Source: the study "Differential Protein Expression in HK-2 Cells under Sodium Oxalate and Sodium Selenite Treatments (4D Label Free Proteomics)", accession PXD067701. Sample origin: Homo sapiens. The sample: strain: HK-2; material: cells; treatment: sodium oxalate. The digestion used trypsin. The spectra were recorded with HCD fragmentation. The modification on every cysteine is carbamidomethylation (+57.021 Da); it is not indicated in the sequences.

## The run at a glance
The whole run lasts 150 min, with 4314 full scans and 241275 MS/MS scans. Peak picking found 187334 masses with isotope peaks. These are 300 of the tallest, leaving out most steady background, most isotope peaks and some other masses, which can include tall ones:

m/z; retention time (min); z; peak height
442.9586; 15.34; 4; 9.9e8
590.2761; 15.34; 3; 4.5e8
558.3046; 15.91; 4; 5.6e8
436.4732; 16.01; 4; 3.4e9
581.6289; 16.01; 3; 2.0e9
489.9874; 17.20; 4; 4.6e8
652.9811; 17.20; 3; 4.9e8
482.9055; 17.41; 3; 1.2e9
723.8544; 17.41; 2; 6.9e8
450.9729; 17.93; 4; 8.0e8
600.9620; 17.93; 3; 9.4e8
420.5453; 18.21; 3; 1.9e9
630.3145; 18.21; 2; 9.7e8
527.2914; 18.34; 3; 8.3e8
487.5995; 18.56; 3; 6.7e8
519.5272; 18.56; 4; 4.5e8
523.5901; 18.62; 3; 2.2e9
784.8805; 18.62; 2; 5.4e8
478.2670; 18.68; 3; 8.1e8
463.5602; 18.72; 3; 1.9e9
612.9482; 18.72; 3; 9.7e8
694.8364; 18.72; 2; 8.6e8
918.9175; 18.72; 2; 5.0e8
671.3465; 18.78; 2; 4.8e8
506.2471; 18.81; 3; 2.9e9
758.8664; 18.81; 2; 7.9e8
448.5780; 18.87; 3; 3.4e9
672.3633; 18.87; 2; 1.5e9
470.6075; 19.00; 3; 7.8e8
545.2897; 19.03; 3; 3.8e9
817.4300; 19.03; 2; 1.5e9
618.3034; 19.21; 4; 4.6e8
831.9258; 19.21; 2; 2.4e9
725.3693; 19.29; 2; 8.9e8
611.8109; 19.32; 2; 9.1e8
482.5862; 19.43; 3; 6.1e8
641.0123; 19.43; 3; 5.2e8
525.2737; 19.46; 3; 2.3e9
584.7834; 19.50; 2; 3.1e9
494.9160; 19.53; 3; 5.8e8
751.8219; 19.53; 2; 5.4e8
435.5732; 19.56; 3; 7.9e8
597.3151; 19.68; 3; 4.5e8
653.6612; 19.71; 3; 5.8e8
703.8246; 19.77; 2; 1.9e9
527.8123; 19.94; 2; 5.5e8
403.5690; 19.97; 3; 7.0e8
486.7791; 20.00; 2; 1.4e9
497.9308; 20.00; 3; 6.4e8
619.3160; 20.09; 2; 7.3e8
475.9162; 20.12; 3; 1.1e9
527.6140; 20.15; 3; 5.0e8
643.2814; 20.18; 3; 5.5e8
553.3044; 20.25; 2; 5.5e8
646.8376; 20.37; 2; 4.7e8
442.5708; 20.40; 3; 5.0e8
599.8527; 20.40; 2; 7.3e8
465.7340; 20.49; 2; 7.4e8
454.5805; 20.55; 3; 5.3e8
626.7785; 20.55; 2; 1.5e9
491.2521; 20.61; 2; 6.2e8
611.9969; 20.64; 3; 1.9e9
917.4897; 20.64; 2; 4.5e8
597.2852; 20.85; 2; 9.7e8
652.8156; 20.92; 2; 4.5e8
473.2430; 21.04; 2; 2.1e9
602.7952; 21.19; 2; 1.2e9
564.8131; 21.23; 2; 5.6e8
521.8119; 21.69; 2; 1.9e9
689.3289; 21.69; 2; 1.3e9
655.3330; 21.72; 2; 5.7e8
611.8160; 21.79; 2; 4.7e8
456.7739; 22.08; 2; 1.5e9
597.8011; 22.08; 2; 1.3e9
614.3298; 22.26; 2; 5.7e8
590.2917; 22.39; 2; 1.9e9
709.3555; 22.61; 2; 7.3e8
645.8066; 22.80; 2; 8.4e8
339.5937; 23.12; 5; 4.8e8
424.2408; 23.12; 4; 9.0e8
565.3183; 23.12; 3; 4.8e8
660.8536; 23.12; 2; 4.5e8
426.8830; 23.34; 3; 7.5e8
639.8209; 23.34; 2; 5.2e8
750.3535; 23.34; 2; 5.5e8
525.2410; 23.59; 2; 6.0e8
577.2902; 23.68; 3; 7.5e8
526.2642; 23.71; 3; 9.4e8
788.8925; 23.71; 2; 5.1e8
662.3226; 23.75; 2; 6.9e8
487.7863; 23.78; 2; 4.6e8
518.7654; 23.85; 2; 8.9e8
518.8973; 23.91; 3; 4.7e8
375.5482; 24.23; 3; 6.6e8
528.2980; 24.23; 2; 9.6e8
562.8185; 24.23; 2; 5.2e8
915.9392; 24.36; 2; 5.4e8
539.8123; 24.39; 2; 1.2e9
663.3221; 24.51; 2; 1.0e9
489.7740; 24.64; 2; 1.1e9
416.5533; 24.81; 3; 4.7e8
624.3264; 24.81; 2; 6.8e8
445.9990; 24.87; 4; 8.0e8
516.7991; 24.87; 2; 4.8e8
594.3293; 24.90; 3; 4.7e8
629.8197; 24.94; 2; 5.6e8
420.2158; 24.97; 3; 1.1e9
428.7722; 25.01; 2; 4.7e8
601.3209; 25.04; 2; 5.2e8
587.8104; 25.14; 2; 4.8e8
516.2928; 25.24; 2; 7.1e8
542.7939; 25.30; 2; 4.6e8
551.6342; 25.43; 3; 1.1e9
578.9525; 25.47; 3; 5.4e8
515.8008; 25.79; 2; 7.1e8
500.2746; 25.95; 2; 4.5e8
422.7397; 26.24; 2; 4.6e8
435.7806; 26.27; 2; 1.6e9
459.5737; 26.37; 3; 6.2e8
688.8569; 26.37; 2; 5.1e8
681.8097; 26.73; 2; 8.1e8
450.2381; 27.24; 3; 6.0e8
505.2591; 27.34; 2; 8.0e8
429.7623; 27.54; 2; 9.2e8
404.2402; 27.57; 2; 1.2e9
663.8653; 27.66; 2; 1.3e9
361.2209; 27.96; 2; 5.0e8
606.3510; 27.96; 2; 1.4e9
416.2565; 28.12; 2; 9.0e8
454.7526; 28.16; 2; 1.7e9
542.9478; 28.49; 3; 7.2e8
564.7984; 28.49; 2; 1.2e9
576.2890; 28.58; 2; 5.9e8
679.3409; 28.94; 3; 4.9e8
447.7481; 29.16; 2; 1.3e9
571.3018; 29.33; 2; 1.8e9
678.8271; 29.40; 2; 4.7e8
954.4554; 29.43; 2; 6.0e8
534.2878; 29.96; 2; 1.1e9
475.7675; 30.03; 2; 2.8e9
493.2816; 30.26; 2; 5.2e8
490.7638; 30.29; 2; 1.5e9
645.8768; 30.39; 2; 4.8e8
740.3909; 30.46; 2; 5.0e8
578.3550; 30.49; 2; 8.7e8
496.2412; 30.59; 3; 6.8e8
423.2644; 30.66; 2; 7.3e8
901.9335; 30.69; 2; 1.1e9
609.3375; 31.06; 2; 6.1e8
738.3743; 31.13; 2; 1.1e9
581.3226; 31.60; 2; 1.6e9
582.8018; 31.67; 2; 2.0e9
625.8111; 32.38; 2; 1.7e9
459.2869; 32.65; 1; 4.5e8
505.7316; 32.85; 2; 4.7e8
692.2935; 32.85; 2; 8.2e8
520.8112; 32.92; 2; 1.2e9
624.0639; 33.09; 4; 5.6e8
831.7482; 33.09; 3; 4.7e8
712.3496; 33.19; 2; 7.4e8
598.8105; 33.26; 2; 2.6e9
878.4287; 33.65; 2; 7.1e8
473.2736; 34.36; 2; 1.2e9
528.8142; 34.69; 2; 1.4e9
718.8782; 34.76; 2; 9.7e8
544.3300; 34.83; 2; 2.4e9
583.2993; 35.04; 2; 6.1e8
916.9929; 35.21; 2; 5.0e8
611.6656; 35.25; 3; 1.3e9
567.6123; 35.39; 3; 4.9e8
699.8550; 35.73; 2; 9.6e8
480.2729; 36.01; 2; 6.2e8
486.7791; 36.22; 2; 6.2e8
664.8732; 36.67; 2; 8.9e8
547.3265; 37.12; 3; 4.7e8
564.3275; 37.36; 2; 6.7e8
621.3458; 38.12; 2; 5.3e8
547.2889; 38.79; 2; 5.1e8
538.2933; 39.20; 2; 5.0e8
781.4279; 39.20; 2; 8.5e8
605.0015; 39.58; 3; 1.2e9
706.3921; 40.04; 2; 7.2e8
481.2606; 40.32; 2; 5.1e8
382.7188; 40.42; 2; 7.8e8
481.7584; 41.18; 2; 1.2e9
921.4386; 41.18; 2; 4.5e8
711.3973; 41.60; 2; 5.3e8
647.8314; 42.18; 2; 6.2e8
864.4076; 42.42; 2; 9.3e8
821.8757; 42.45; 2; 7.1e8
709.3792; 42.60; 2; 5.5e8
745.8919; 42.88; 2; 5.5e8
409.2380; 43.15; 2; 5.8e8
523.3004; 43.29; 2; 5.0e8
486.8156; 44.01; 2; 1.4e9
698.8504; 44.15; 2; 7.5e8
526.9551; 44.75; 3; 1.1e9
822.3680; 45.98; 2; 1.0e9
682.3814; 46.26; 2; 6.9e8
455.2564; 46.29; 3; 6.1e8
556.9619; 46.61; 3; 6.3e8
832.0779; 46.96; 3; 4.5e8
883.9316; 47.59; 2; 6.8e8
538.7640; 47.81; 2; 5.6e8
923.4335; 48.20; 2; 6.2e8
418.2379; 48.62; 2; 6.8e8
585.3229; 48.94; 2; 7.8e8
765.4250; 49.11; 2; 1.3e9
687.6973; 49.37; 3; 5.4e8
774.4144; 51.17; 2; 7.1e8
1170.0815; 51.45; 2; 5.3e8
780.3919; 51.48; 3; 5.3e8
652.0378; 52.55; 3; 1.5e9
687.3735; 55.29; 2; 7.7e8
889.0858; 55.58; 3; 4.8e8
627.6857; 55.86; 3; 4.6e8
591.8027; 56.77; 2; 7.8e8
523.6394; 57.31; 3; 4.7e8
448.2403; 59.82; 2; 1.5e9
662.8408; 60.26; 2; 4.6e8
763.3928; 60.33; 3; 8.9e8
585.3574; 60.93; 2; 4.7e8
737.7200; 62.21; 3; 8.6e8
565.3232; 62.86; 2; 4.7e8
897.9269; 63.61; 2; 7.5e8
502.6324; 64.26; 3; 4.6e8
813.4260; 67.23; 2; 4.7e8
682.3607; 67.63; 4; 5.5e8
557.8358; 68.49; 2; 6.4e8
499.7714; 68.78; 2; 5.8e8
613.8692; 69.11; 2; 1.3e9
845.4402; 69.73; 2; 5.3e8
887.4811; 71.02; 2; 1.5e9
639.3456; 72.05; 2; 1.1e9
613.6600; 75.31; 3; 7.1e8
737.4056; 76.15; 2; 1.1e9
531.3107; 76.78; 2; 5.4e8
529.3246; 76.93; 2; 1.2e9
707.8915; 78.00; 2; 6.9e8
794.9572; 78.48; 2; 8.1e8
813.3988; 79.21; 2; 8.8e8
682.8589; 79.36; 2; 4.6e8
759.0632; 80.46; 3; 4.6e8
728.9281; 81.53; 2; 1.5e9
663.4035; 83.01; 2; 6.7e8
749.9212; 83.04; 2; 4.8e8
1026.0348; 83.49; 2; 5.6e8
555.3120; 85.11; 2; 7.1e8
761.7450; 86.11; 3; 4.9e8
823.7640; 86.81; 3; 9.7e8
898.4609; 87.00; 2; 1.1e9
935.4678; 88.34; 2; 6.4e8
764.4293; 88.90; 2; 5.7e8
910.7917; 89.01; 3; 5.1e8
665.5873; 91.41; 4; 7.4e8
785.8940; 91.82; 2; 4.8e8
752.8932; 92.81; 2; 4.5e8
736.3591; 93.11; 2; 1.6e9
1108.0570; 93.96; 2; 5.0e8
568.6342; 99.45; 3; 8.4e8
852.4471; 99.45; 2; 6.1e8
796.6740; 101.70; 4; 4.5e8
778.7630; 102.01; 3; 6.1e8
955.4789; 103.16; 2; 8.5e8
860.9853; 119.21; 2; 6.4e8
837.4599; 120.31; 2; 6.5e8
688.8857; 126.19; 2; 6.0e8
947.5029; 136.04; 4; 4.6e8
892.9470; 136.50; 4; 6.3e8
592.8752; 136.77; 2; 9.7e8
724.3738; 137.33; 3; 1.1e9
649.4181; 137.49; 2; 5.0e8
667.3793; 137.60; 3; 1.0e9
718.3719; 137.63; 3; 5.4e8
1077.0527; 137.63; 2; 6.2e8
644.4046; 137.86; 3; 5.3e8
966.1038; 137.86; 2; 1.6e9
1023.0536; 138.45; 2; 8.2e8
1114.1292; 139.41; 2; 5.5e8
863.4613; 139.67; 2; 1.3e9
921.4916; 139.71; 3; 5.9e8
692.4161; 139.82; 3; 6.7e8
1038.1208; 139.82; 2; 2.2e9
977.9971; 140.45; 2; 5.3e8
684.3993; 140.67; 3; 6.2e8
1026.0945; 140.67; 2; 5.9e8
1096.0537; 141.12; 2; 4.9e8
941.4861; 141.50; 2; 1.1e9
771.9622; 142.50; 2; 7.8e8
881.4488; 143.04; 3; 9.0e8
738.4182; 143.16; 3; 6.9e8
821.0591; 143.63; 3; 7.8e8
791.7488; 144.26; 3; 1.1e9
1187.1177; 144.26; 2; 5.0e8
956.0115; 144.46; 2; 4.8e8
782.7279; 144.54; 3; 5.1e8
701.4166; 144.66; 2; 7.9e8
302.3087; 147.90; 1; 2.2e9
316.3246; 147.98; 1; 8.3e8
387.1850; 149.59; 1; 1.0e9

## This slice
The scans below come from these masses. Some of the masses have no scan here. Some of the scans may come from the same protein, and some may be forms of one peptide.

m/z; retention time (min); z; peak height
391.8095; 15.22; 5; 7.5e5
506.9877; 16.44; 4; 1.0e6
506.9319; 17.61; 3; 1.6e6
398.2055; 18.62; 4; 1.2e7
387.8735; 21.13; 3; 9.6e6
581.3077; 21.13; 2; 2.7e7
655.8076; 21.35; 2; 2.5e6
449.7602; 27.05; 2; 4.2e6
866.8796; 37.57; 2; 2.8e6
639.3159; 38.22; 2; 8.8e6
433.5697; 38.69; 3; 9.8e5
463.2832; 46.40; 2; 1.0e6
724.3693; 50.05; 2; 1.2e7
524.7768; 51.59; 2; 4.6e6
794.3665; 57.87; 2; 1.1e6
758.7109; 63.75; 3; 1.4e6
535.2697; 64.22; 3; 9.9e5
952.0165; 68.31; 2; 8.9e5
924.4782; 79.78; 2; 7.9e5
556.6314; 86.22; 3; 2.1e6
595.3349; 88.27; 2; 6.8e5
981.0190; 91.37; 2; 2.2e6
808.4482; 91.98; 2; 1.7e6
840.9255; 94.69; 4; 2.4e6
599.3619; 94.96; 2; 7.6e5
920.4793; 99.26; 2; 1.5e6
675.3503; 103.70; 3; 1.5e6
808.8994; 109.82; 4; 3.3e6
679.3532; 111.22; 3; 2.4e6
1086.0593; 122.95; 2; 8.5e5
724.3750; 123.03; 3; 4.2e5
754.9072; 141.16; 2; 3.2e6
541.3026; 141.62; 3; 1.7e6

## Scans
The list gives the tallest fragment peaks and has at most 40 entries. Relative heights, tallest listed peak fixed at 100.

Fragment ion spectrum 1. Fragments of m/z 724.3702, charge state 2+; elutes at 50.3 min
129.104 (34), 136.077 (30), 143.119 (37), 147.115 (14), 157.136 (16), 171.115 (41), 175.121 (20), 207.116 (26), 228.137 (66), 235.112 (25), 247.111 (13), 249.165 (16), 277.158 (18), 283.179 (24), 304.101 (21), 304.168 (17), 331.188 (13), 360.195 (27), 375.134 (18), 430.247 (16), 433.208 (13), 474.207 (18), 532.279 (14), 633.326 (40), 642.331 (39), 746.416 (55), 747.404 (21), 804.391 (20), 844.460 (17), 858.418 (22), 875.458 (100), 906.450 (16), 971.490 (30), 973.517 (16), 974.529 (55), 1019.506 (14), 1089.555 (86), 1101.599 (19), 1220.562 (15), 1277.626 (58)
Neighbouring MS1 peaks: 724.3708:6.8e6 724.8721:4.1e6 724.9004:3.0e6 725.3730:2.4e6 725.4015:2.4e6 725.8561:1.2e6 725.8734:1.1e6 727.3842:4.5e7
Peak labels: {"175.121": "y1", "304.168": "y2", "433.208": "y3", "532.279": "y4", "633.326": "y5", "746.416": "y6", "875.458": "y7", "974.529": "y8", "1089.555": "y9", "1277.626": "y11", "171.115": "b2", "228.137": "b3", "474.207": "b5", "143.119": "a2", "304.101": "int. GMD"}
Candidates, best first:
1. VAGMDVELTVEER (0.99)

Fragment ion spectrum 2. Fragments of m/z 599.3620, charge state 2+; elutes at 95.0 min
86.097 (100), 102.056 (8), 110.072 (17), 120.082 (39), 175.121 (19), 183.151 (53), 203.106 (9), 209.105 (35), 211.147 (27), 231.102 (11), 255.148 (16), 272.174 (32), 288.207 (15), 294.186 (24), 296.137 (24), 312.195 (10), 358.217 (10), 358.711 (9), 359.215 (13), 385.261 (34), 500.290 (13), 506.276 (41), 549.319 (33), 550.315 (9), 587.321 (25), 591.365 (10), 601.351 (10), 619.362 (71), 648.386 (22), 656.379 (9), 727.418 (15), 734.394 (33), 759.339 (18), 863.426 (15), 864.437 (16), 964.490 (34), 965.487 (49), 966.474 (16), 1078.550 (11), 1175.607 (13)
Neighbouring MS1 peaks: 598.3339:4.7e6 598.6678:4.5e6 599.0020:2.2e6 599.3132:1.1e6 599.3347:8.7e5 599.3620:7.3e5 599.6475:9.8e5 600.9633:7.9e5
Peak labels: {"175.121": "y1", "288.207": "y2", "656.379": "y6", "727.418": "y7", "211.147": "b2", "358.217": "b3", "183.151": "a2", "86.097": "Imm-L/I", "120.082": "Imm-F"}
Candidates, best first:
1. LPFIAGPVDIR (0.85)

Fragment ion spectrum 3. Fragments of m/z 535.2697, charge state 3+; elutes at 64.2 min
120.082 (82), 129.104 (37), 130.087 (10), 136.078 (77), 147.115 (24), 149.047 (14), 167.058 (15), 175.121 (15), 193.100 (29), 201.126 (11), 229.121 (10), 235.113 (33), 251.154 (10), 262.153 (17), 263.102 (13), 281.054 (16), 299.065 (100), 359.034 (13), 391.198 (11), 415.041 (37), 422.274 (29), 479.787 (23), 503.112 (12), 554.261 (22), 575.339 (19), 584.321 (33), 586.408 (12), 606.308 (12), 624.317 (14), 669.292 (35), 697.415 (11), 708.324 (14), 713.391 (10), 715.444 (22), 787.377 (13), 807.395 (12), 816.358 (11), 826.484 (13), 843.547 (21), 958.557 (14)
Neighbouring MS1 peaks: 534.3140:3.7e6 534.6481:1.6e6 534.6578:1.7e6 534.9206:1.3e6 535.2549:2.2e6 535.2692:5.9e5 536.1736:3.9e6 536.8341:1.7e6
Peak labels: {"175.121": "y1", "584.321": "y6", "193.100": "a2", "120.082": "Imm-F", "136.078": "Imm-Y"}
Candidates, best first:
1. GYECLFHIPGSPAR (0.60)

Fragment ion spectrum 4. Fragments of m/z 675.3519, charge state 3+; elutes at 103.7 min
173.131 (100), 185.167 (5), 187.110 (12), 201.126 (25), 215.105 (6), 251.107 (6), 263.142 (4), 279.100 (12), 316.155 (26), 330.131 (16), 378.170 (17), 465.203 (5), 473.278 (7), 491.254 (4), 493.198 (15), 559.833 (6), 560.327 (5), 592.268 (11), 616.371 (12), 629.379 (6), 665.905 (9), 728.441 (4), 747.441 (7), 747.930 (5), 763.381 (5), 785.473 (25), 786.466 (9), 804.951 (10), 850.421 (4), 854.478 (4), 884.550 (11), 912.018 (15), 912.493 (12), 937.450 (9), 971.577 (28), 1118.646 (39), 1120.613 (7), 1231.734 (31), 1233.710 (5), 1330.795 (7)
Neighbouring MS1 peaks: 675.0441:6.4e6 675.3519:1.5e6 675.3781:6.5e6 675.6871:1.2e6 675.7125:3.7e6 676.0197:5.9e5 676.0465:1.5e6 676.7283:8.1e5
Peak labels: {"763.381": "y6", "850.421": "y7", "937.450": "y8"}
Candidates, best first:
1. SPNTSQFLLVSSWDTSVR (0.60)

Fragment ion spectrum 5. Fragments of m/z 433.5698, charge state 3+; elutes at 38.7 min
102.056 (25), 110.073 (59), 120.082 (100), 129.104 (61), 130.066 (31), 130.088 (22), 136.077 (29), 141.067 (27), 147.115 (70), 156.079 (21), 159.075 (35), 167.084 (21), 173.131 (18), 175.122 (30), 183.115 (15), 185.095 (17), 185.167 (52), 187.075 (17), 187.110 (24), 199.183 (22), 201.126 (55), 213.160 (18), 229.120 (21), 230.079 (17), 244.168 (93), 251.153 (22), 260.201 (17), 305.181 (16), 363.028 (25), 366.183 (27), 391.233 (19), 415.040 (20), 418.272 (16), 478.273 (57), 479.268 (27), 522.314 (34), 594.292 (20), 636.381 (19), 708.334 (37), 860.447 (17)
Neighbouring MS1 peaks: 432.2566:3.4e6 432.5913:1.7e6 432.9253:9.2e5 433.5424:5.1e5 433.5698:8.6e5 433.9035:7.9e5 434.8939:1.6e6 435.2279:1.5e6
Peak labels: {"147.115": "y1", "244.168": "y2", "391.233": "y3", "478.273": "y4", "251.153": "b2", "366.183": "b3", "479.268": "b4", "594.292": "b5", "708.334": "b6", "129.104": "y1-H2O", "130.088": "y1-NH3", "173.131": "int. IS-CO", "183.115": "int. IS-H2O", "201.126": "int. IS", "229.120": "int. DL", "230.079": "int. DN", "110.073": "Imm-H", "120.082": "Imm-F"}
Candidates, best first:
1. IHDLDNISFPK (0.99)

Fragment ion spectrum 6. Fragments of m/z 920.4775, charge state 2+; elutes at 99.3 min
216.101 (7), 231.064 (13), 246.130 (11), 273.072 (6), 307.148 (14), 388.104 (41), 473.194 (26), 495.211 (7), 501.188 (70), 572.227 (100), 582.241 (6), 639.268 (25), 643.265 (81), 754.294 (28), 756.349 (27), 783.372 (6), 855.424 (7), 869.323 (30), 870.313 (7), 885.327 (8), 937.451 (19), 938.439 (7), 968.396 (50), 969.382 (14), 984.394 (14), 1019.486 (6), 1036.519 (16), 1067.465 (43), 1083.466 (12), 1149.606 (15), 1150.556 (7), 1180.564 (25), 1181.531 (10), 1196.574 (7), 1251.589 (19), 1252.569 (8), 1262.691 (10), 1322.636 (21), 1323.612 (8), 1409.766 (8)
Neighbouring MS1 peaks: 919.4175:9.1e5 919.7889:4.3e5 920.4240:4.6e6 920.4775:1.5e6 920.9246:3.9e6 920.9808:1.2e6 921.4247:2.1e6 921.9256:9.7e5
Peak labels: {"937.451": "y8", "1036.519": "y9", "1149.606": "y10", "1262.691": "y11", "1409.766": "y12", "216.101": "b2", "1019.486": "y9-NH3"}
Candidates, best first:
1. NTSQFLLVSSWDTSVR (0.90)

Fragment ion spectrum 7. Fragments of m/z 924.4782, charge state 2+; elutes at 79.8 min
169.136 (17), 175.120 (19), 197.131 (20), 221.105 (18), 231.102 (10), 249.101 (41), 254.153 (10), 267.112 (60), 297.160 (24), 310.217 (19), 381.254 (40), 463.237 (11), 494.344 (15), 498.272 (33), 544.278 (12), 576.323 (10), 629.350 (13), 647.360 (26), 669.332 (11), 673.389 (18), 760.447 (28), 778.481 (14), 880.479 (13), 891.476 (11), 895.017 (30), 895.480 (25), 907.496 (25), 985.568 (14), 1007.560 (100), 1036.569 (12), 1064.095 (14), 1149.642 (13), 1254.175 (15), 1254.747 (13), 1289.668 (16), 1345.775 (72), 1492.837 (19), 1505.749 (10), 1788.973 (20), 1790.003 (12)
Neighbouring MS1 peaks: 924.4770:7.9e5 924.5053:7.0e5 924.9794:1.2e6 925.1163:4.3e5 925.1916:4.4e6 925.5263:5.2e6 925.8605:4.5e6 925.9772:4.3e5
Peak labels: {"544.278": "y4", "891.476": "y7", "1289.668": "y12", "1505.749": "y14", "254.153": "b3-H2O"}
Candidates, best first:
1. ISAASEGGANVFTVSYFK (0.60)

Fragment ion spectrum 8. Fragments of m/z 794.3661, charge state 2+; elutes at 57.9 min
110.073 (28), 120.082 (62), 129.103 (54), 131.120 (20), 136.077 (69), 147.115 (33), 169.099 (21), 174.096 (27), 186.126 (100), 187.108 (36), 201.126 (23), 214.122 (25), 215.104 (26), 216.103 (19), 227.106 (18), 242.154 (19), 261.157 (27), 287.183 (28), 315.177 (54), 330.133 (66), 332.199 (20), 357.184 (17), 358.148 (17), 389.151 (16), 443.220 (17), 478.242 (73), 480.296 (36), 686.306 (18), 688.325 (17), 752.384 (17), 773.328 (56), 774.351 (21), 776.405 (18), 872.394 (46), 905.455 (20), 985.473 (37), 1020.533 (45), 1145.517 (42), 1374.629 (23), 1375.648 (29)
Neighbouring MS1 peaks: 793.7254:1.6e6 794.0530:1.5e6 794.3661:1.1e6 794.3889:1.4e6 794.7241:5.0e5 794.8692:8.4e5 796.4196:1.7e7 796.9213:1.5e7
Peak labels: {"147.115": "y1", "773.328": "y6", "872.394": "y7", "985.473": "y8", "1145.517": "y9", "215.104": "b2", "330.133": "b3", "443.220": "b4", "129.103": "y1-H2O", "187.108": "a2", "136.077": "Imm-Y"}
Candidates, best first:
1. DVDLCLVSSCEYK (0.99)

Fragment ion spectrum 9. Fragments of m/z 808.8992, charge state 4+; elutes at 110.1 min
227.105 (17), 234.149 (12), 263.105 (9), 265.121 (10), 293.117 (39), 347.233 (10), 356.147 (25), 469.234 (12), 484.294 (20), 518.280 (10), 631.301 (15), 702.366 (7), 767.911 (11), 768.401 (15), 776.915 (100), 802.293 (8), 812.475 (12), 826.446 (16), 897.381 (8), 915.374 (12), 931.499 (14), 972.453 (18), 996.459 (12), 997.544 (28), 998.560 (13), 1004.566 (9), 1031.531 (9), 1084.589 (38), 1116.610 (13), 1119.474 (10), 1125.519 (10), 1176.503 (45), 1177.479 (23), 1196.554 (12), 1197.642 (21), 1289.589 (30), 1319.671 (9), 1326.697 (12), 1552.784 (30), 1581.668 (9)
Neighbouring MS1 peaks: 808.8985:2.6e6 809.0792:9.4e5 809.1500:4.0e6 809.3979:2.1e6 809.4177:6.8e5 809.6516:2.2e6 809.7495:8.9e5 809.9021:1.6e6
Peak labels: {"234.149": "y2", "347.233": "y3", "484.294": "y4", "812.475": "y7", "997.544": "y9", "1084.589": "y10", "1197.642": "y11", "1326.697": "y12", "1552.784": "y14", "776.915": "y14^2", "518.280": "y14^3", "826.446": "y15^2", "802.293": "b7", "915.374": "b8", "1119.474": "b10", "1176.503": "b11", "1289.589": "b12", "1581.668": "b14", "767.911": "y14-H2O^2", "768.401": "y14-NH3^2", "897.381": "b8-H2O", "227.105": "int. PE", "265.121": "int. YE-CO", "293.117": "int. YE", "356.147": "int. PEE", "469.234": "int. PEEL"}
Candidates, best first:
1. MGEDMHTIGFGIYEVPEELSGQTNIHLSK (0.99)

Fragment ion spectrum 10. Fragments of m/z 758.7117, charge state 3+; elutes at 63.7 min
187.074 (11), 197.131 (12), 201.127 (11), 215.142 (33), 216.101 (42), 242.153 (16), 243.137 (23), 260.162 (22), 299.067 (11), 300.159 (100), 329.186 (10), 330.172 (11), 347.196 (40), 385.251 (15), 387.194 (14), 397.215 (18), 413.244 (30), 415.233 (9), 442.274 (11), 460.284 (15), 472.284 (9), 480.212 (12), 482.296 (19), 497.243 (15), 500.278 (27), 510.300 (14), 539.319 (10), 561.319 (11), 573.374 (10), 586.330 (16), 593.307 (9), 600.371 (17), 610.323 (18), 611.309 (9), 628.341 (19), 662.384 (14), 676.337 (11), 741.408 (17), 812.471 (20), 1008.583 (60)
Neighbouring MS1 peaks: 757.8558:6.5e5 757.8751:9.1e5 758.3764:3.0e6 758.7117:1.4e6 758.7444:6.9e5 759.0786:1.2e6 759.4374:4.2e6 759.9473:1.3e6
Peak labels: none made
Candidates, best first: no reliable match

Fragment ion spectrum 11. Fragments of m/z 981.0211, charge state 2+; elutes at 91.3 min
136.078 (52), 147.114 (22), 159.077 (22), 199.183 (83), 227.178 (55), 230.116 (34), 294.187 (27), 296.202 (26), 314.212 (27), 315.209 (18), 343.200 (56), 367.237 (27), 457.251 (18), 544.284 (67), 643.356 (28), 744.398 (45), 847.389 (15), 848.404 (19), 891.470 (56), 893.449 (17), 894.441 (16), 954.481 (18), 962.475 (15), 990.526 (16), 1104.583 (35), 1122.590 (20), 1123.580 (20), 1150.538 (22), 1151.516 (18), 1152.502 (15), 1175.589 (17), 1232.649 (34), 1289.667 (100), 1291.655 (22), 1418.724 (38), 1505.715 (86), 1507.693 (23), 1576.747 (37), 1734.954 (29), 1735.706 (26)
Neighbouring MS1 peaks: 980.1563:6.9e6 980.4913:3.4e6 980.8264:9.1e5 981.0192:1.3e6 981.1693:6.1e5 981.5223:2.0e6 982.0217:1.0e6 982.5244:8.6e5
Peak labels: {"147.114": "y1", "294.187": "y2", "457.251": "y3", "544.284": "y4", "643.356": "y5", "744.398": "y6", "891.470": "y7", "990.526": "y8", "1104.583": "y9", "1232.649": "y11", "1289.667": "y12", "1418.724": "y13", "1505.715": "y14", "1576.747": "y15", "227.178": "b2", "314.212": "b3", "296.202": "b3-H2O", "367.237": "b4-H2O", "954.481": "b11-NH3", "199.183": "a2", "159.077": "int. SA", "230.116": "int. SAA", "343.200": "int. ISAA", "136.078": "Imm-Y"}
Candidates, best first:
1. IISAASEGGANVFTVSYFK (0.99)

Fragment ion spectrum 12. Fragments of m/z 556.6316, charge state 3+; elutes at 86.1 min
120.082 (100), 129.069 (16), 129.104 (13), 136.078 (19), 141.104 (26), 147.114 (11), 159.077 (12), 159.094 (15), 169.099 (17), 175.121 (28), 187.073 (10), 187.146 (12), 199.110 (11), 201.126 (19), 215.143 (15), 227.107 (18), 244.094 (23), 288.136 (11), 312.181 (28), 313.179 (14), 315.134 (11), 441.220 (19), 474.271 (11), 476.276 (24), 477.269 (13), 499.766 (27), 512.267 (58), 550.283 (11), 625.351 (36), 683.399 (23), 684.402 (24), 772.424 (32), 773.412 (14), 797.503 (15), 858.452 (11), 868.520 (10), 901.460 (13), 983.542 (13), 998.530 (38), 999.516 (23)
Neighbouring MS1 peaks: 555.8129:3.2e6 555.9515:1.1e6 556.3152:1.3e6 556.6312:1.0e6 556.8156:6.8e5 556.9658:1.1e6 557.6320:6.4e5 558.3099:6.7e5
Peak labels: {"175.121": "y1", "312.181": "y2", "441.220": "y3", "512.267": "y4", "625.351": "y5", "313.179": "y5^2", "772.424": "y6", "901.460": "y7", "998.530": "y8", "499.766": "y8^2", "550.283": "y9^2", "169.099": "b2", "141.104": "a2", "187.146": "int. TL-CO", "199.110": "int. TP", "215.143": "int. TL", "227.107": "int. PE", "288.136": "int. WT", "120.082": "Imm-F", "159.094": "Imm-W"}
Candidates, best first:
1. APWTLTPEFLAEHR (0.99)

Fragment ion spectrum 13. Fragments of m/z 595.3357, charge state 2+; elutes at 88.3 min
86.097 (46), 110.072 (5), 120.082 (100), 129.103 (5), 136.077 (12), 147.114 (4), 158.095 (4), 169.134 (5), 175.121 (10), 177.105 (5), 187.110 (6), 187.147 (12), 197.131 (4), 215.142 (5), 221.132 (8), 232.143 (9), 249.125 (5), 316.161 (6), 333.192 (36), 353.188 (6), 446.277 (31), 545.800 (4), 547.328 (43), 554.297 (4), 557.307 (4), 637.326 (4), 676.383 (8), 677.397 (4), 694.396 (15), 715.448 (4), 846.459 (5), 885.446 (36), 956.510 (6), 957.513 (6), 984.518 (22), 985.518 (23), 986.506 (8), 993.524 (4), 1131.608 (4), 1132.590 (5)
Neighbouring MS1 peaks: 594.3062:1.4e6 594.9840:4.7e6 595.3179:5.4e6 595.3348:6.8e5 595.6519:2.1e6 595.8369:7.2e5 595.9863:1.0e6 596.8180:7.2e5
Peak labels: {"147.114": "y1", "846.459": "y8", "993.524": "y9", "545.800": "y10^2", "197.131": "b2", "129.103": "y1-H2O", "169.134": "a2", "86.097": "Imm-L/I", "120.082": "Imm-F"}
Candidates, best first:
1. VPFTDLLDAAK (0.35)

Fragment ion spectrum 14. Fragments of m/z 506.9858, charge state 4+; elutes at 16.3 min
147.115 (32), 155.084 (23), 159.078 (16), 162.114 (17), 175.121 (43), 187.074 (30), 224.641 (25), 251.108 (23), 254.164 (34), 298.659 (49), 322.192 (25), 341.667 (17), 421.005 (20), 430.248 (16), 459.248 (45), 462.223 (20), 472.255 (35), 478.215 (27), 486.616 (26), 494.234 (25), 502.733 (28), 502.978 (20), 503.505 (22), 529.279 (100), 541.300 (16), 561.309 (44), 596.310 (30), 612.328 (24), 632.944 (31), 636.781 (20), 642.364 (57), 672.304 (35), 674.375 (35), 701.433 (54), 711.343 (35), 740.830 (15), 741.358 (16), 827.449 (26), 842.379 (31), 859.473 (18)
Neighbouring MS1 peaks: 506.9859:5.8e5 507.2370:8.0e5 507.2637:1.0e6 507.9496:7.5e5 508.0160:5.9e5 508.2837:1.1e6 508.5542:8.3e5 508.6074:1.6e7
Peak labels: {"175.121": "y1", "322.192": "y2", "459.248": "y3", "596.310": "y4", "298.659": "y4^2", "711.343": "y5", "842.379": "y6", "636.781": "y10^2", "672.304": "y11^2", "740.830": "y12^2", "632.944": "y16^3", "341.667": "b6^2", "462.223": "y7-H2O^2", "502.733": "p-NH3^4"}
Candidates, best first:
1. KSEEAHAEDSVMDHHFR (0.99)

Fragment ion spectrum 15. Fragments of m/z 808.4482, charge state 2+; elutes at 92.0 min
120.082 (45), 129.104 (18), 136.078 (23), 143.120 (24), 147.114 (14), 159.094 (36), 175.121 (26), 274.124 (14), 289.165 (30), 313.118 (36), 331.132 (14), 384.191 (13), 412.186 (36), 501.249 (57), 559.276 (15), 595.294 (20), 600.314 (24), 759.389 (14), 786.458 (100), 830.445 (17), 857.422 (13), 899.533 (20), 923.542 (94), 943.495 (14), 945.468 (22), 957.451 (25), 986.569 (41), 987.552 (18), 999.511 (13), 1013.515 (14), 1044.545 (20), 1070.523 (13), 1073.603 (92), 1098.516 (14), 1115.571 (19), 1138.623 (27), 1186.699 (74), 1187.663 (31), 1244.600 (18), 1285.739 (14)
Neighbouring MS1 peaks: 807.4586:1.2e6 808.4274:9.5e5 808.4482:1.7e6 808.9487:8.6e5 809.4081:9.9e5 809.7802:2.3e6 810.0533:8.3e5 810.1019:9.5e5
Peak labels: {"175.121": "y1", "786.458": "y7", "899.533": "y8", "986.569": "y9", "1073.603": "y10", "1186.699": "y11", "1285.739": "y12", "331.132": "b3", "830.445": "b8", "559.276": "y5-NH3", "313.118": "b3-H2O", "412.186": "b4-H2O"}
Candidates, best first:
1. ENSVLSSLPLNSLSR (0.99)

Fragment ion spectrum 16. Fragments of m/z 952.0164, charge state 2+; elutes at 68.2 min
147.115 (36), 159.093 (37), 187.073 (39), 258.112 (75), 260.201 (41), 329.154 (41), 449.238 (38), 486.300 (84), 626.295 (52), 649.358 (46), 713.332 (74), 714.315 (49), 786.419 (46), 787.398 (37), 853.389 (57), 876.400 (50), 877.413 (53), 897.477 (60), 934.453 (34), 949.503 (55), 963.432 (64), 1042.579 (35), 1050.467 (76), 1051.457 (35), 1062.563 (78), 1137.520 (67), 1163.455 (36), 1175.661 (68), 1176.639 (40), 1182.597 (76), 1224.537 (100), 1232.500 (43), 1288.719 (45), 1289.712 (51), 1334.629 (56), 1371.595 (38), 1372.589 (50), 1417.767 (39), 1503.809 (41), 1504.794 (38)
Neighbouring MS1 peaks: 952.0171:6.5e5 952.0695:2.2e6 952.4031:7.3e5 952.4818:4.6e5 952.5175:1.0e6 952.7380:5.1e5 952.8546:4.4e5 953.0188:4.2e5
Peak labels: {"147.115": "y1", "260.201": "y2", "486.300": "y4", "649.358": "y5", "786.419": "y6", "949.503": "y7", "1062.563": "y8", "1175.661": "y9", "1288.719": "y10", "1503.809": "y12", "187.073": "b2", "258.112": "b3", "329.154": "b4", "1289.712": "y10 isotope"}
Candidates, best first:
1. GEAAASQLILYHYPELK (0.99)

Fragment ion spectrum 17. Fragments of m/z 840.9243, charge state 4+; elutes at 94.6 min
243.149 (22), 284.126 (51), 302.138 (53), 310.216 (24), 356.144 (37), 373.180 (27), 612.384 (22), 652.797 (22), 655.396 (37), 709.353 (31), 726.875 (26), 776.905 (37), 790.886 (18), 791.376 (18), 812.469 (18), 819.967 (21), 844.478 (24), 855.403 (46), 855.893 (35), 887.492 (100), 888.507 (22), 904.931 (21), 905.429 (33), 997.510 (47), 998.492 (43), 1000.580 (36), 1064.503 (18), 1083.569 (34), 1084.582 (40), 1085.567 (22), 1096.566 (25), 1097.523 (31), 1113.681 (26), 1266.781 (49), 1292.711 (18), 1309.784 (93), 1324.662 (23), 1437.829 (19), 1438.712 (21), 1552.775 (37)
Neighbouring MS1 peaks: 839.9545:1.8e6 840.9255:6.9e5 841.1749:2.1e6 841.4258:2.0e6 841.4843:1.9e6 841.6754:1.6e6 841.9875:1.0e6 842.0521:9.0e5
Relative to scan 9, the neutral mass is about 128.10 Da heavier. Shared peaks include that scan's y7, y10 and y14^2.
Peak labels: {"812.469": "y7", "1084.582": "y10", "776.905": "y14^2", "652.797": "b12^2", "709.353": "b13^2", "790.886": "b14^2", "855.403": "b15^2", "904.931": "b16^2", "1438.712": "y13-NH3", "905.429": "b16^2 isotope"}
Candidates, best first:
1. KMGEDMHTIGFGIYEVPEELSGQTNIHLSK (0.60)

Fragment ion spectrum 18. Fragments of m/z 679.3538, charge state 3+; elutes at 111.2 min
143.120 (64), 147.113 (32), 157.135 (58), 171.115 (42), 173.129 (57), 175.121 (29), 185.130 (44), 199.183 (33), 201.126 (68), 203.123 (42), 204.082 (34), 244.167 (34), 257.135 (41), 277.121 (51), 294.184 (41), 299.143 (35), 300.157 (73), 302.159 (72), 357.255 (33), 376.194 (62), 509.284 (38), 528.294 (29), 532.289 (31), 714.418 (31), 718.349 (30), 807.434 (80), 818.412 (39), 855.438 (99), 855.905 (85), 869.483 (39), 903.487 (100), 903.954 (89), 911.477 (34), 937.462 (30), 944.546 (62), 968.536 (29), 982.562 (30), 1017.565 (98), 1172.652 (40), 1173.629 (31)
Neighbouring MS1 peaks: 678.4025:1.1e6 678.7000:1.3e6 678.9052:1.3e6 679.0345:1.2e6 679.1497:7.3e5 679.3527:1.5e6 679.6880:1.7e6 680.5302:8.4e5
Peak labels: {"147.113": "y1", "532.289": "y4", "807.434": "y6", "1017.565": "y8", "509.284": "y8^2", "718.349": "y12^2", "818.412": "y14^2", "171.115": "b2", "302.159": "b3", "903.487": "y7-NH3", "143.120": "a2"}
Candidates, best first:
1. GLMVSLSTDDPLQFHFTK (0.90)

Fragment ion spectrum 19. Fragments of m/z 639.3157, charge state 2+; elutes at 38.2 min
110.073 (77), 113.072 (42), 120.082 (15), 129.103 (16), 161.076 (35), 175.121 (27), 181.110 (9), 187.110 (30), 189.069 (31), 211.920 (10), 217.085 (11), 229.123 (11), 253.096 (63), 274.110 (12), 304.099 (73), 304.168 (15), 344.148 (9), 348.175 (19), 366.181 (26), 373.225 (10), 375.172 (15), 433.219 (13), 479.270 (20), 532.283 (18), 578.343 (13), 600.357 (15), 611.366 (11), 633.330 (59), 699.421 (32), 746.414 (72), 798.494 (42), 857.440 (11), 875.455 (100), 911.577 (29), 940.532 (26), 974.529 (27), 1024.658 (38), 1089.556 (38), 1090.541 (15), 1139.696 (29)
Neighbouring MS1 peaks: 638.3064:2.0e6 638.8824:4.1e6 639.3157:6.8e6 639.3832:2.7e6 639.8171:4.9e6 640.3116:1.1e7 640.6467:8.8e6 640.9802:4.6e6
Compared with scan 1, this peptide measures about 170.11 Da lighter. Shared peaks include scan 1's y1, y2, y4, y5, y6, y7, y8 and y9. Moved by the same mass: scan 1's b5 to 304.099 (b3 here).
Peak labels: {"175.121": "y1", "304.168": "y2", "532.283": "y4", "633.330": "y5", "746.414": "y6", "875.455": "y7", "974.529": "y8", "1089.556": "y9", "189.069": "b2", "304.099": "b3", "857.440": "y7-H2O", "161.076": "a2", "229.123": "int. VE", "344.148": "int. DVE"}
Candidates, best first:
1. GMDVELTVEER (0.99)

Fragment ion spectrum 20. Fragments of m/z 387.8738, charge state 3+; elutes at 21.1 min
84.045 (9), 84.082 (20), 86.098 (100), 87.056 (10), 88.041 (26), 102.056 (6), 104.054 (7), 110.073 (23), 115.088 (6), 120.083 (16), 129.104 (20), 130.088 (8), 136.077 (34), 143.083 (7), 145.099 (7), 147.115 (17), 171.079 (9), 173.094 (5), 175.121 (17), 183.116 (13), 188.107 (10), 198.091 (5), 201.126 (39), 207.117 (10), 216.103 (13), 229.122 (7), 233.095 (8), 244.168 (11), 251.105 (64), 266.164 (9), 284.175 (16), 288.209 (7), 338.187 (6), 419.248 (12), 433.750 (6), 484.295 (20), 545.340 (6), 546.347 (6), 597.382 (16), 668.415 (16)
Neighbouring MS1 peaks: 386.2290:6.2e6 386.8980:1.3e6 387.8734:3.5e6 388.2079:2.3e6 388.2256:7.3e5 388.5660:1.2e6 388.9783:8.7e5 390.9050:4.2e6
Peak labels: {"147.115": "y1", "284.175": "y2", "484.295": "y4", "597.382": "y5", "668.415": "y6", "129.104": "y1-H2O", "130.088": "y1-NH3", "266.164": "y2-H2O", "433.750": "y8-NH3^2", "88.041": "a1", "251.105": "a2", "145.099": "int. TA-CO", "173.094": "int. TA", "183.116": "int. LS-H2O", "201.126": "int. LS", "338.187": "int. SLH", "84.082": "Imm-K-NH3", "86.098": "Imm-L/I", "87.056": "Imm-N", "110.073": "Imm-H", "136.077": "Imm-Y"}
Candidates, best first:
1. DYNTALSLHK (0.99)

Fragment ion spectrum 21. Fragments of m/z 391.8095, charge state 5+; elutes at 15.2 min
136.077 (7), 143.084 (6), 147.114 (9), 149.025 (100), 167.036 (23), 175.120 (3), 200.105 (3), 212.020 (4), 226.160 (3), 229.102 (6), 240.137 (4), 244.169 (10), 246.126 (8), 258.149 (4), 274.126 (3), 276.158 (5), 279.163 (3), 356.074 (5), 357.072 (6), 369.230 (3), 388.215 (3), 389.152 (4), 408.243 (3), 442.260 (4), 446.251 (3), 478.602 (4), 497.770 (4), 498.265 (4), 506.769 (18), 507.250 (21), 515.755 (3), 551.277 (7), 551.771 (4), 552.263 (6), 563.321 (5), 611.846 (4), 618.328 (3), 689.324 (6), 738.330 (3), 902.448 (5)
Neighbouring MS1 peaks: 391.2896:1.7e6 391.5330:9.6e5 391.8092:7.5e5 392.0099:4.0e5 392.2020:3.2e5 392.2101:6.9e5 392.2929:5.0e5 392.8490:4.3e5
Peak labels: {"147.114": "y1", "244.169": "y2", "442.260": "y7^2", "506.769": "y8^2", "563.321": "y9^2", "611.846": "y10^2", "408.243": "y10^3", "274.126": "b2", "389.152": "b3", "497.770": "y8-H2O^2", "498.265": "y8-NH3^2", "246.126": "a2"}
Candidates, best first:
1. CIDSKEPIERPEEKPK (0.99)

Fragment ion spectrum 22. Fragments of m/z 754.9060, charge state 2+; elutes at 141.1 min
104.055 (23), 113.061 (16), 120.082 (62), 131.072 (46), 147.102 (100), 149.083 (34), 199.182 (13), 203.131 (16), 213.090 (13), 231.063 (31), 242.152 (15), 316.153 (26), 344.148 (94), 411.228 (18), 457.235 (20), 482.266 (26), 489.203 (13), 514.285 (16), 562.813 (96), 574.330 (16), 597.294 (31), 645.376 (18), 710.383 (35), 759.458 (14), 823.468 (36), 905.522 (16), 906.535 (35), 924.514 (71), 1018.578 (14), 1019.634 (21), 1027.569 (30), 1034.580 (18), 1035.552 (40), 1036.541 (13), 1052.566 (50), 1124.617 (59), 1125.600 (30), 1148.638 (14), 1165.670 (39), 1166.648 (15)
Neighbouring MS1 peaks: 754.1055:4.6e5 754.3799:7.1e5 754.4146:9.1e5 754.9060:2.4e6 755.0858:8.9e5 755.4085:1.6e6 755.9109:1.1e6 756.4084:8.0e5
Peak labels: {"411.228": "y3", "482.266": "y4", "597.294": "y5", "710.383": "y6", "823.468": "y7", "924.514": "y8", "1052.566": "y9", "1165.670": "y10", "231.063": "b2", "344.148": "b3", "457.235": "b4", "1035.552": "y9-NH3", "1148.638": "y10-NH3", "574.330": "y10-H2O^2", "316.153": "a3"}
Candidates, best first:
1. DDILQTLLDATYK (0.99)

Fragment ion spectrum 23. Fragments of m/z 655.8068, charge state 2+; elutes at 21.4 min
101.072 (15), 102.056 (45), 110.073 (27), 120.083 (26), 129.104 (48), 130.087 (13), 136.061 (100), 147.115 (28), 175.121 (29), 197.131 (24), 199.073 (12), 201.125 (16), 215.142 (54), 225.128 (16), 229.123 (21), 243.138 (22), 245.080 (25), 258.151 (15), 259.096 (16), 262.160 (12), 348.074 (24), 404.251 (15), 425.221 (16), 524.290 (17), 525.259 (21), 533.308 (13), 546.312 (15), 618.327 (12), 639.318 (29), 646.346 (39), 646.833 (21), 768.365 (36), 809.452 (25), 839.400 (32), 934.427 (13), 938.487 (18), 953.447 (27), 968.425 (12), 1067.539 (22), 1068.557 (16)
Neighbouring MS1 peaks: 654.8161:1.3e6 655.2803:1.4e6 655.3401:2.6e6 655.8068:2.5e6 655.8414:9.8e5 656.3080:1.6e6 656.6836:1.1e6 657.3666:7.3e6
Peak labels: {"175.121": "y1", "425.221": "y3", "524.290": "y4", "639.318": "y5", "768.365": "y6", "839.400": "y7", "953.447": "y8", "245.080": "b2", "525.259": "y9-NH3^2", "102.056": "a1"}
Candidates, best first:
1. EDLNAEDVYSR (0.99)

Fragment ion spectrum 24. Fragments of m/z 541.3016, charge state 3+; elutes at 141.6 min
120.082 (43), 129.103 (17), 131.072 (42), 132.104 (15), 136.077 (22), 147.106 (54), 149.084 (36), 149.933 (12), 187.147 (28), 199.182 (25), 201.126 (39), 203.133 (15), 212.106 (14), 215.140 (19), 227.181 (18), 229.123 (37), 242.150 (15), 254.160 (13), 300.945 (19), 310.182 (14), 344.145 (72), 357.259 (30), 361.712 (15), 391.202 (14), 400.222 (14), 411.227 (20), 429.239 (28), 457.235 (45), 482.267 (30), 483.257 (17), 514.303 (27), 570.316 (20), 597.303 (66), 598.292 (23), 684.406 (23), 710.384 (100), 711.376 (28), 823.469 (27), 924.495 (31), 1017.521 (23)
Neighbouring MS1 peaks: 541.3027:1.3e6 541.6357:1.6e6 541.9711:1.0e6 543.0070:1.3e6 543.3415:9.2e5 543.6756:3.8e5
Relative to scan 22, the neutral mass is about 113.09 Da heavier. Recurring here: that scan's y3, y4, y5, y6, y7 and y8. Shifted by that mass: that scan's b2 to 344.145 (b3 here), b3 to 457.235 (b4 here), b4 to 570.316 (b5 here).
Peak labels: {"310.182": "y2", "411.227": "y3", "482.267": "y4", "597.303": "y5", "710.384": "y6", "823.469": "y7", "924.495": "y8", "229.123": "b2", "344.145": "b3", "457.235": "b4", "570.316": "b5", "129.103": "y1-H2O", "201.126": "a2", "429.239": "a4", "136.077": "Imm-Y"}
Candidates, best first:
1. IDDILQTLLDATYK (0.99)

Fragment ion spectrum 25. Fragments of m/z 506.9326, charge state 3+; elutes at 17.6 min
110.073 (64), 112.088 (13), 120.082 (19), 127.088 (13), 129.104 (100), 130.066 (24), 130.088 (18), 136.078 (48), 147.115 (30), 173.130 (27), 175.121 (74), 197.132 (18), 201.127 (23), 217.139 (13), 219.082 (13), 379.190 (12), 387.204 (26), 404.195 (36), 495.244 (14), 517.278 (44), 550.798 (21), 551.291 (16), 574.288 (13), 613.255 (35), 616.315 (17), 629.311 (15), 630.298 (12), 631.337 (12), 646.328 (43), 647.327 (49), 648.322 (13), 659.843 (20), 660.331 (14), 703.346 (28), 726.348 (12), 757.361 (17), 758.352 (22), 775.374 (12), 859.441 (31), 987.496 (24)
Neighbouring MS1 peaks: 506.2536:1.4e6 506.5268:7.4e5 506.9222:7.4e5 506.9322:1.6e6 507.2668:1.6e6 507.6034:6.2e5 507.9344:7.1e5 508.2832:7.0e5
Peak labels: {"175.121": "y1", "387.204": "y3", "859.441": "y7", "987.496": "y8", "550.798": "y9^2", "616.315": "y10^2", "659.843": "y11^2", "703.346": "y12^2", "201.127": "b2", "173.130": "a2", "112.088": "Imm-R-NH3"}
Candidates, best first:
1. ISSMIQSQEKPDR (0.99)

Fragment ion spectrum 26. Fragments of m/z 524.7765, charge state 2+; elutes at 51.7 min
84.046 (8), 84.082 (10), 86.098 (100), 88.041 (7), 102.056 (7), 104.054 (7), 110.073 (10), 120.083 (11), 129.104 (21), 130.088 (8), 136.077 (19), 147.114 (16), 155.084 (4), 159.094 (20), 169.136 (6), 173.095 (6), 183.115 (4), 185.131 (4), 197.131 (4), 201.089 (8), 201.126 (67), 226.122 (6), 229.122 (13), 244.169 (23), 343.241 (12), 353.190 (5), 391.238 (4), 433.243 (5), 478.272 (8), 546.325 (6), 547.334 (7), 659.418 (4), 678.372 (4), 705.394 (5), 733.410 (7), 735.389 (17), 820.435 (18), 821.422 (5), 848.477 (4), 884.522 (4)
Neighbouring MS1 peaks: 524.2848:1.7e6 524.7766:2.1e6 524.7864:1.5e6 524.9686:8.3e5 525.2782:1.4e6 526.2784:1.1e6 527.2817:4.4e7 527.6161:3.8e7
Relative to scan 5, the neutral mass is about 250.15 Da lighter. Shared peaks include that scan's y1, y2, y3 and y4. Moved by the same mass: that scan's b4 to 229.122 (b2 here).
Peak labels: {"147.114": "y1", "244.169": "y2", "391.238": "y3", "478.272": "y4", "705.394": "y6", "820.435": "y7", "229.122": "b2", "129.104": "y1-H2O", "130.088": "y1-NH3", "88.041": "a1", "201.126": "a2", "84.082": "Imm-K-NH3", "86.098": "Imm-L/I", "120.083": "Imm-F"}
Candidates, best first:
1. DLDNISFPK (0.99)

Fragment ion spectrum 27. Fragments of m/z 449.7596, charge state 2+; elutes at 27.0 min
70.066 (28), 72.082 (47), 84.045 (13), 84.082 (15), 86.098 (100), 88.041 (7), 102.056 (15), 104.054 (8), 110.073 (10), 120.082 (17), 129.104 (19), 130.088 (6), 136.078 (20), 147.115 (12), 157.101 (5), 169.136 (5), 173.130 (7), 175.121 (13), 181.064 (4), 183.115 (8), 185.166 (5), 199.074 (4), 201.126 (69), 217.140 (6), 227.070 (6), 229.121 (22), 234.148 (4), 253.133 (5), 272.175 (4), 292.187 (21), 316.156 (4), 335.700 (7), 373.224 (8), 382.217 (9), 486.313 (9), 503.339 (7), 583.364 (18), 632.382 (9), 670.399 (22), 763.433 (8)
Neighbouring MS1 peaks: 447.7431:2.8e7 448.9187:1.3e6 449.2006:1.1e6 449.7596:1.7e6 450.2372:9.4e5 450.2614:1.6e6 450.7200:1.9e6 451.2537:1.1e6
Peak labels: {"175.121": "y1", "272.175": "y2", "373.224": "y3", "486.313": "y4", "583.364": "y5", "292.187": "y5^2", "670.399": "y6", "335.700": "y6^2", "229.121": "b2", "316.156": "b3", "88.041": "a1", "201.126": "a2", "70.066": "Imm-P", "86.098": "Imm-L/I"}
Candidates, best first:
1. DISPLTPR (0.99)

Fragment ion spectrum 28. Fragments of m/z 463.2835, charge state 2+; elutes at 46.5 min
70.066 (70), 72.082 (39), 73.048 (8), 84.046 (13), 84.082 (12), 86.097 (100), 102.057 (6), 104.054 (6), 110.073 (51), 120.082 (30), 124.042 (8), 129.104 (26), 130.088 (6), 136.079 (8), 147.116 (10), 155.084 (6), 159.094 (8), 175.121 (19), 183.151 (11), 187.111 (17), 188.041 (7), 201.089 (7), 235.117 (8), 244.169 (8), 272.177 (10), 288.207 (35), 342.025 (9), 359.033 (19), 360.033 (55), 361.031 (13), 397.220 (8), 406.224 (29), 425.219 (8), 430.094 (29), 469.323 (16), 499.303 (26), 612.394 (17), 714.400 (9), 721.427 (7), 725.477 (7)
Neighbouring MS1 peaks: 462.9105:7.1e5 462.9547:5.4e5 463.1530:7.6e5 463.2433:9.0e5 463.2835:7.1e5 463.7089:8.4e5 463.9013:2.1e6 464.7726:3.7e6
Peak labels: {"175.121": "y1", "272.177": "y2", "499.303": "y4", "612.394": "y5", "725.477": "y6", "201.089": "b2", "102.057": "a1", "70.066": "Imm-P", "84.046": "Imm-E-H2O", "86.097": "Imm-L/I"}
Candidates, best first:
1. EALLNLPR (0.80)

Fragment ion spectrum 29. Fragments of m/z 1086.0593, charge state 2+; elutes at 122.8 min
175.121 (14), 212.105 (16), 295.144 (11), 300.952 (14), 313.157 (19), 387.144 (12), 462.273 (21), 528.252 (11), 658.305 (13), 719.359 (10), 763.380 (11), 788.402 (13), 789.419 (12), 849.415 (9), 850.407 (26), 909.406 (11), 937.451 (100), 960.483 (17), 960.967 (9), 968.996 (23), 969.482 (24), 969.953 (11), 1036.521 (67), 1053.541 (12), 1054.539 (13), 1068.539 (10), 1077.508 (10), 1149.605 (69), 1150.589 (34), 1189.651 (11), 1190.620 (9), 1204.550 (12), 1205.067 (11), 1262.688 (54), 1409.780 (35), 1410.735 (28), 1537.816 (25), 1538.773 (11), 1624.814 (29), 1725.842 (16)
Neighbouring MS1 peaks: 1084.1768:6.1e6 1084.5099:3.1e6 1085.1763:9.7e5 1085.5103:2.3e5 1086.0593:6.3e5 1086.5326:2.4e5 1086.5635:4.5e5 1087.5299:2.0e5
Against scan 6, the neutral mass is about 331.16 Da heavier. The peaks in common include scan 6's y8, y9, y10, y11 and y12.
Peak labels: {"175.121": "y1", "462.273": "y4", "763.380": "y6", "850.407": "y7", "937.451": "y8", "1036.521": "y9", "1149.605": "y10", "1262.688": "y11", "1409.780": "y12", "1537.816": "y13", "1624.814": "y14", "968.996": "y17^2", "909.406": "b8", "960.483": "y17-NH3^2", "212.105": "int. PN", "295.144": "int. PNT-H2O", "313.157": "int. PNT"}
Candidates, best first:
1. FSPNTSQFLLVSSWDTSVR (0.99)

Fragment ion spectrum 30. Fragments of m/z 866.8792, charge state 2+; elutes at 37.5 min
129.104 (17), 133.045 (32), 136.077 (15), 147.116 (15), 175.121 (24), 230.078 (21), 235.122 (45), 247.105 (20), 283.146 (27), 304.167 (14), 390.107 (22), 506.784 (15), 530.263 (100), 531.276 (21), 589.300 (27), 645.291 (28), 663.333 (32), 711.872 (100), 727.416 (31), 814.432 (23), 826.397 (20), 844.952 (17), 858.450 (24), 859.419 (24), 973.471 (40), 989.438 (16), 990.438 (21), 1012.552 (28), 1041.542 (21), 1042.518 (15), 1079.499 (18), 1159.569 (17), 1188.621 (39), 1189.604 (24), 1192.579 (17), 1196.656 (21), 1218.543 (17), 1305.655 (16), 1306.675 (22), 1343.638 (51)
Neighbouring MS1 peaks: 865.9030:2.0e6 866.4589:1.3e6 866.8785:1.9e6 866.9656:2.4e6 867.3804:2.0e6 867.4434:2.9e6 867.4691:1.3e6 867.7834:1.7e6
Peak labels: {"175.121": "y1", "304.167": "y2", "530.263": "y4", "645.291": "y5", "859.419": "y7", "973.471": "y8", "1343.638": "y11", "230.078": "b2", "390.107": "b3", "133.045": "Imm-C(cam)"}
Candidates, best first:
1. DNCPSWNTIDPEER (0.99)

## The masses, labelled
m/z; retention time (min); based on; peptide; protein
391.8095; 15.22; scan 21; CIDSKEPIERPEEKPK; PRRC2C
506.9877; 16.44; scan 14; KSEEAHAEDSVMDHHFR; SERBP1
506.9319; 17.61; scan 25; ISSMIQSQEKPDR; DARS1
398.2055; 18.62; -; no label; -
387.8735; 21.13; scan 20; DYNTALSLHK; RBM12B
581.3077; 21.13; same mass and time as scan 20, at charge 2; DYNTALSLHK; RBM12B
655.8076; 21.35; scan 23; EDLNAEDVYSR; CYP51A1
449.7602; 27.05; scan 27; DISPLTPR; MAP1B
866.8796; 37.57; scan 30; DNCPSWNTIDPEER; CAPN2
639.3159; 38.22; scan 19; GMDVELTVEER; YWHAE
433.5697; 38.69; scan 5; IHDLDNISFPK; PSMB2
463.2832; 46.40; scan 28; EALLNLPR (uncertain); TIMMDC1, if the peptide is right
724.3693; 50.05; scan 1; VAGMDVELTVEER; YWHAE
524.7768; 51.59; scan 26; DLDNISFPK; PSMB2
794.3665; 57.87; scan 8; DVDLCLVSSCEYK; MAP1B
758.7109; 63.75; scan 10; no label; -
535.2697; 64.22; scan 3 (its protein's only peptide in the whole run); GYECLFHIPGSPAR (uncertain); PLXNA1, if the peptide is right (rests on one peptide)
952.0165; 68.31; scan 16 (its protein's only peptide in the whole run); GEAAASQLILYHYPELK; ATPAF1 (rests on one peptide)
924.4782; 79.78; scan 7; ISAASEGGANVFTVSYFK (uncertain); DARS1, if the peptide is right
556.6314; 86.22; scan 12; APWTLTPEFLAEHR; PCYT1A
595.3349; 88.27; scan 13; VPFTDLLDAAK (only a guess); AMPD2, if the peptide is right
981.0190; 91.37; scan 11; IISAASEGGANVFTVSYFK; DARS1
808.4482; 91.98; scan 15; ENSVLSSLPLNSLSR; ATP6AP2
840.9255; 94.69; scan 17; KMGEDMHTIGFGIYEVPEELSGQTNIHLSK (uncertain); CAPN2, if the peptide is right
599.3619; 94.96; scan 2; LPFIAGPVDIR; RBM12B
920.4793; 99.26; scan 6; NTSQFLLVSSWDTSVR; BUB3
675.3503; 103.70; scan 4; SPNTSQFLLVSSWDTSVR (uncertain); BUB3, if the peptide is right
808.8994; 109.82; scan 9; MGEDMHTIGFGIYEVPEELSGQTNIHLSK; CAPN2
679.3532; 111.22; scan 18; GLMVSLSTDDPLQFHFTK; AMPD2
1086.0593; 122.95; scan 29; FSPNTSQFLLVSSWDTSVR; BUB3
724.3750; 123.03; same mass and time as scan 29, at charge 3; FSPNTSQFLLVSSWDTSVR; BUB3
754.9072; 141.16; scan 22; DDILQTLLDATYK; CYP51A1
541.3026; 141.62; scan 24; IDDILQTLLDATYK; CYP51A1

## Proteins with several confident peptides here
- Scans 1 and 19: 2 peptides of 14-3-3 protein epsilon (YWHAE, P62258). These scans cover residues 30-42 of its 255 residues.
- Scans 2 and 20: 2 peptides of RNA-binding protein 12B (RBM12B, Q8IXT5). These scans cover residues 10-20 and 336-345 of its 1001 residues.
- Scans 5 and 26: 2 peptides of Proteasome subunit beta type-2 (PSMB2, P49721). These scans cover residues 188-198 of its 201 residues.
- Scans 6 and 29: 2 peptides of Mitotic checkpoint protein BUB3 (BUB3, O43684). These scans cover residues 22-40 of its 328 residues. Scan 4 may belong here too.
- Scans 8 and 27: 2 peptides of Microtubule-associated protein 1B (MAP1B, P46821). These scans cover residues 1783-1790 and 2079-2091 of its 2468 residues.
- Scans 9 and 30: 2 peptides of Calpain-2 catalytic subunit (CAPN2, P17655). These scans cover residues 299-312 and 422-450 of its 700 residues. Scan 17 may belong here too.
- Scans 11 and 25: 2 peptides of Aspartate--tRNA ligase, cytoplasmic (DARS1, P14868). These scans cover residues 31-43 and 223-241 of its 501 residues. Scan 7 may belong here too.
- Scans 22, 23 and 24: 3 peptides of Lanosterol 14-alpha demethylase (CYP51A1, Q16850). These scans cover residues 129-139 and 284-297 of its 509 residues.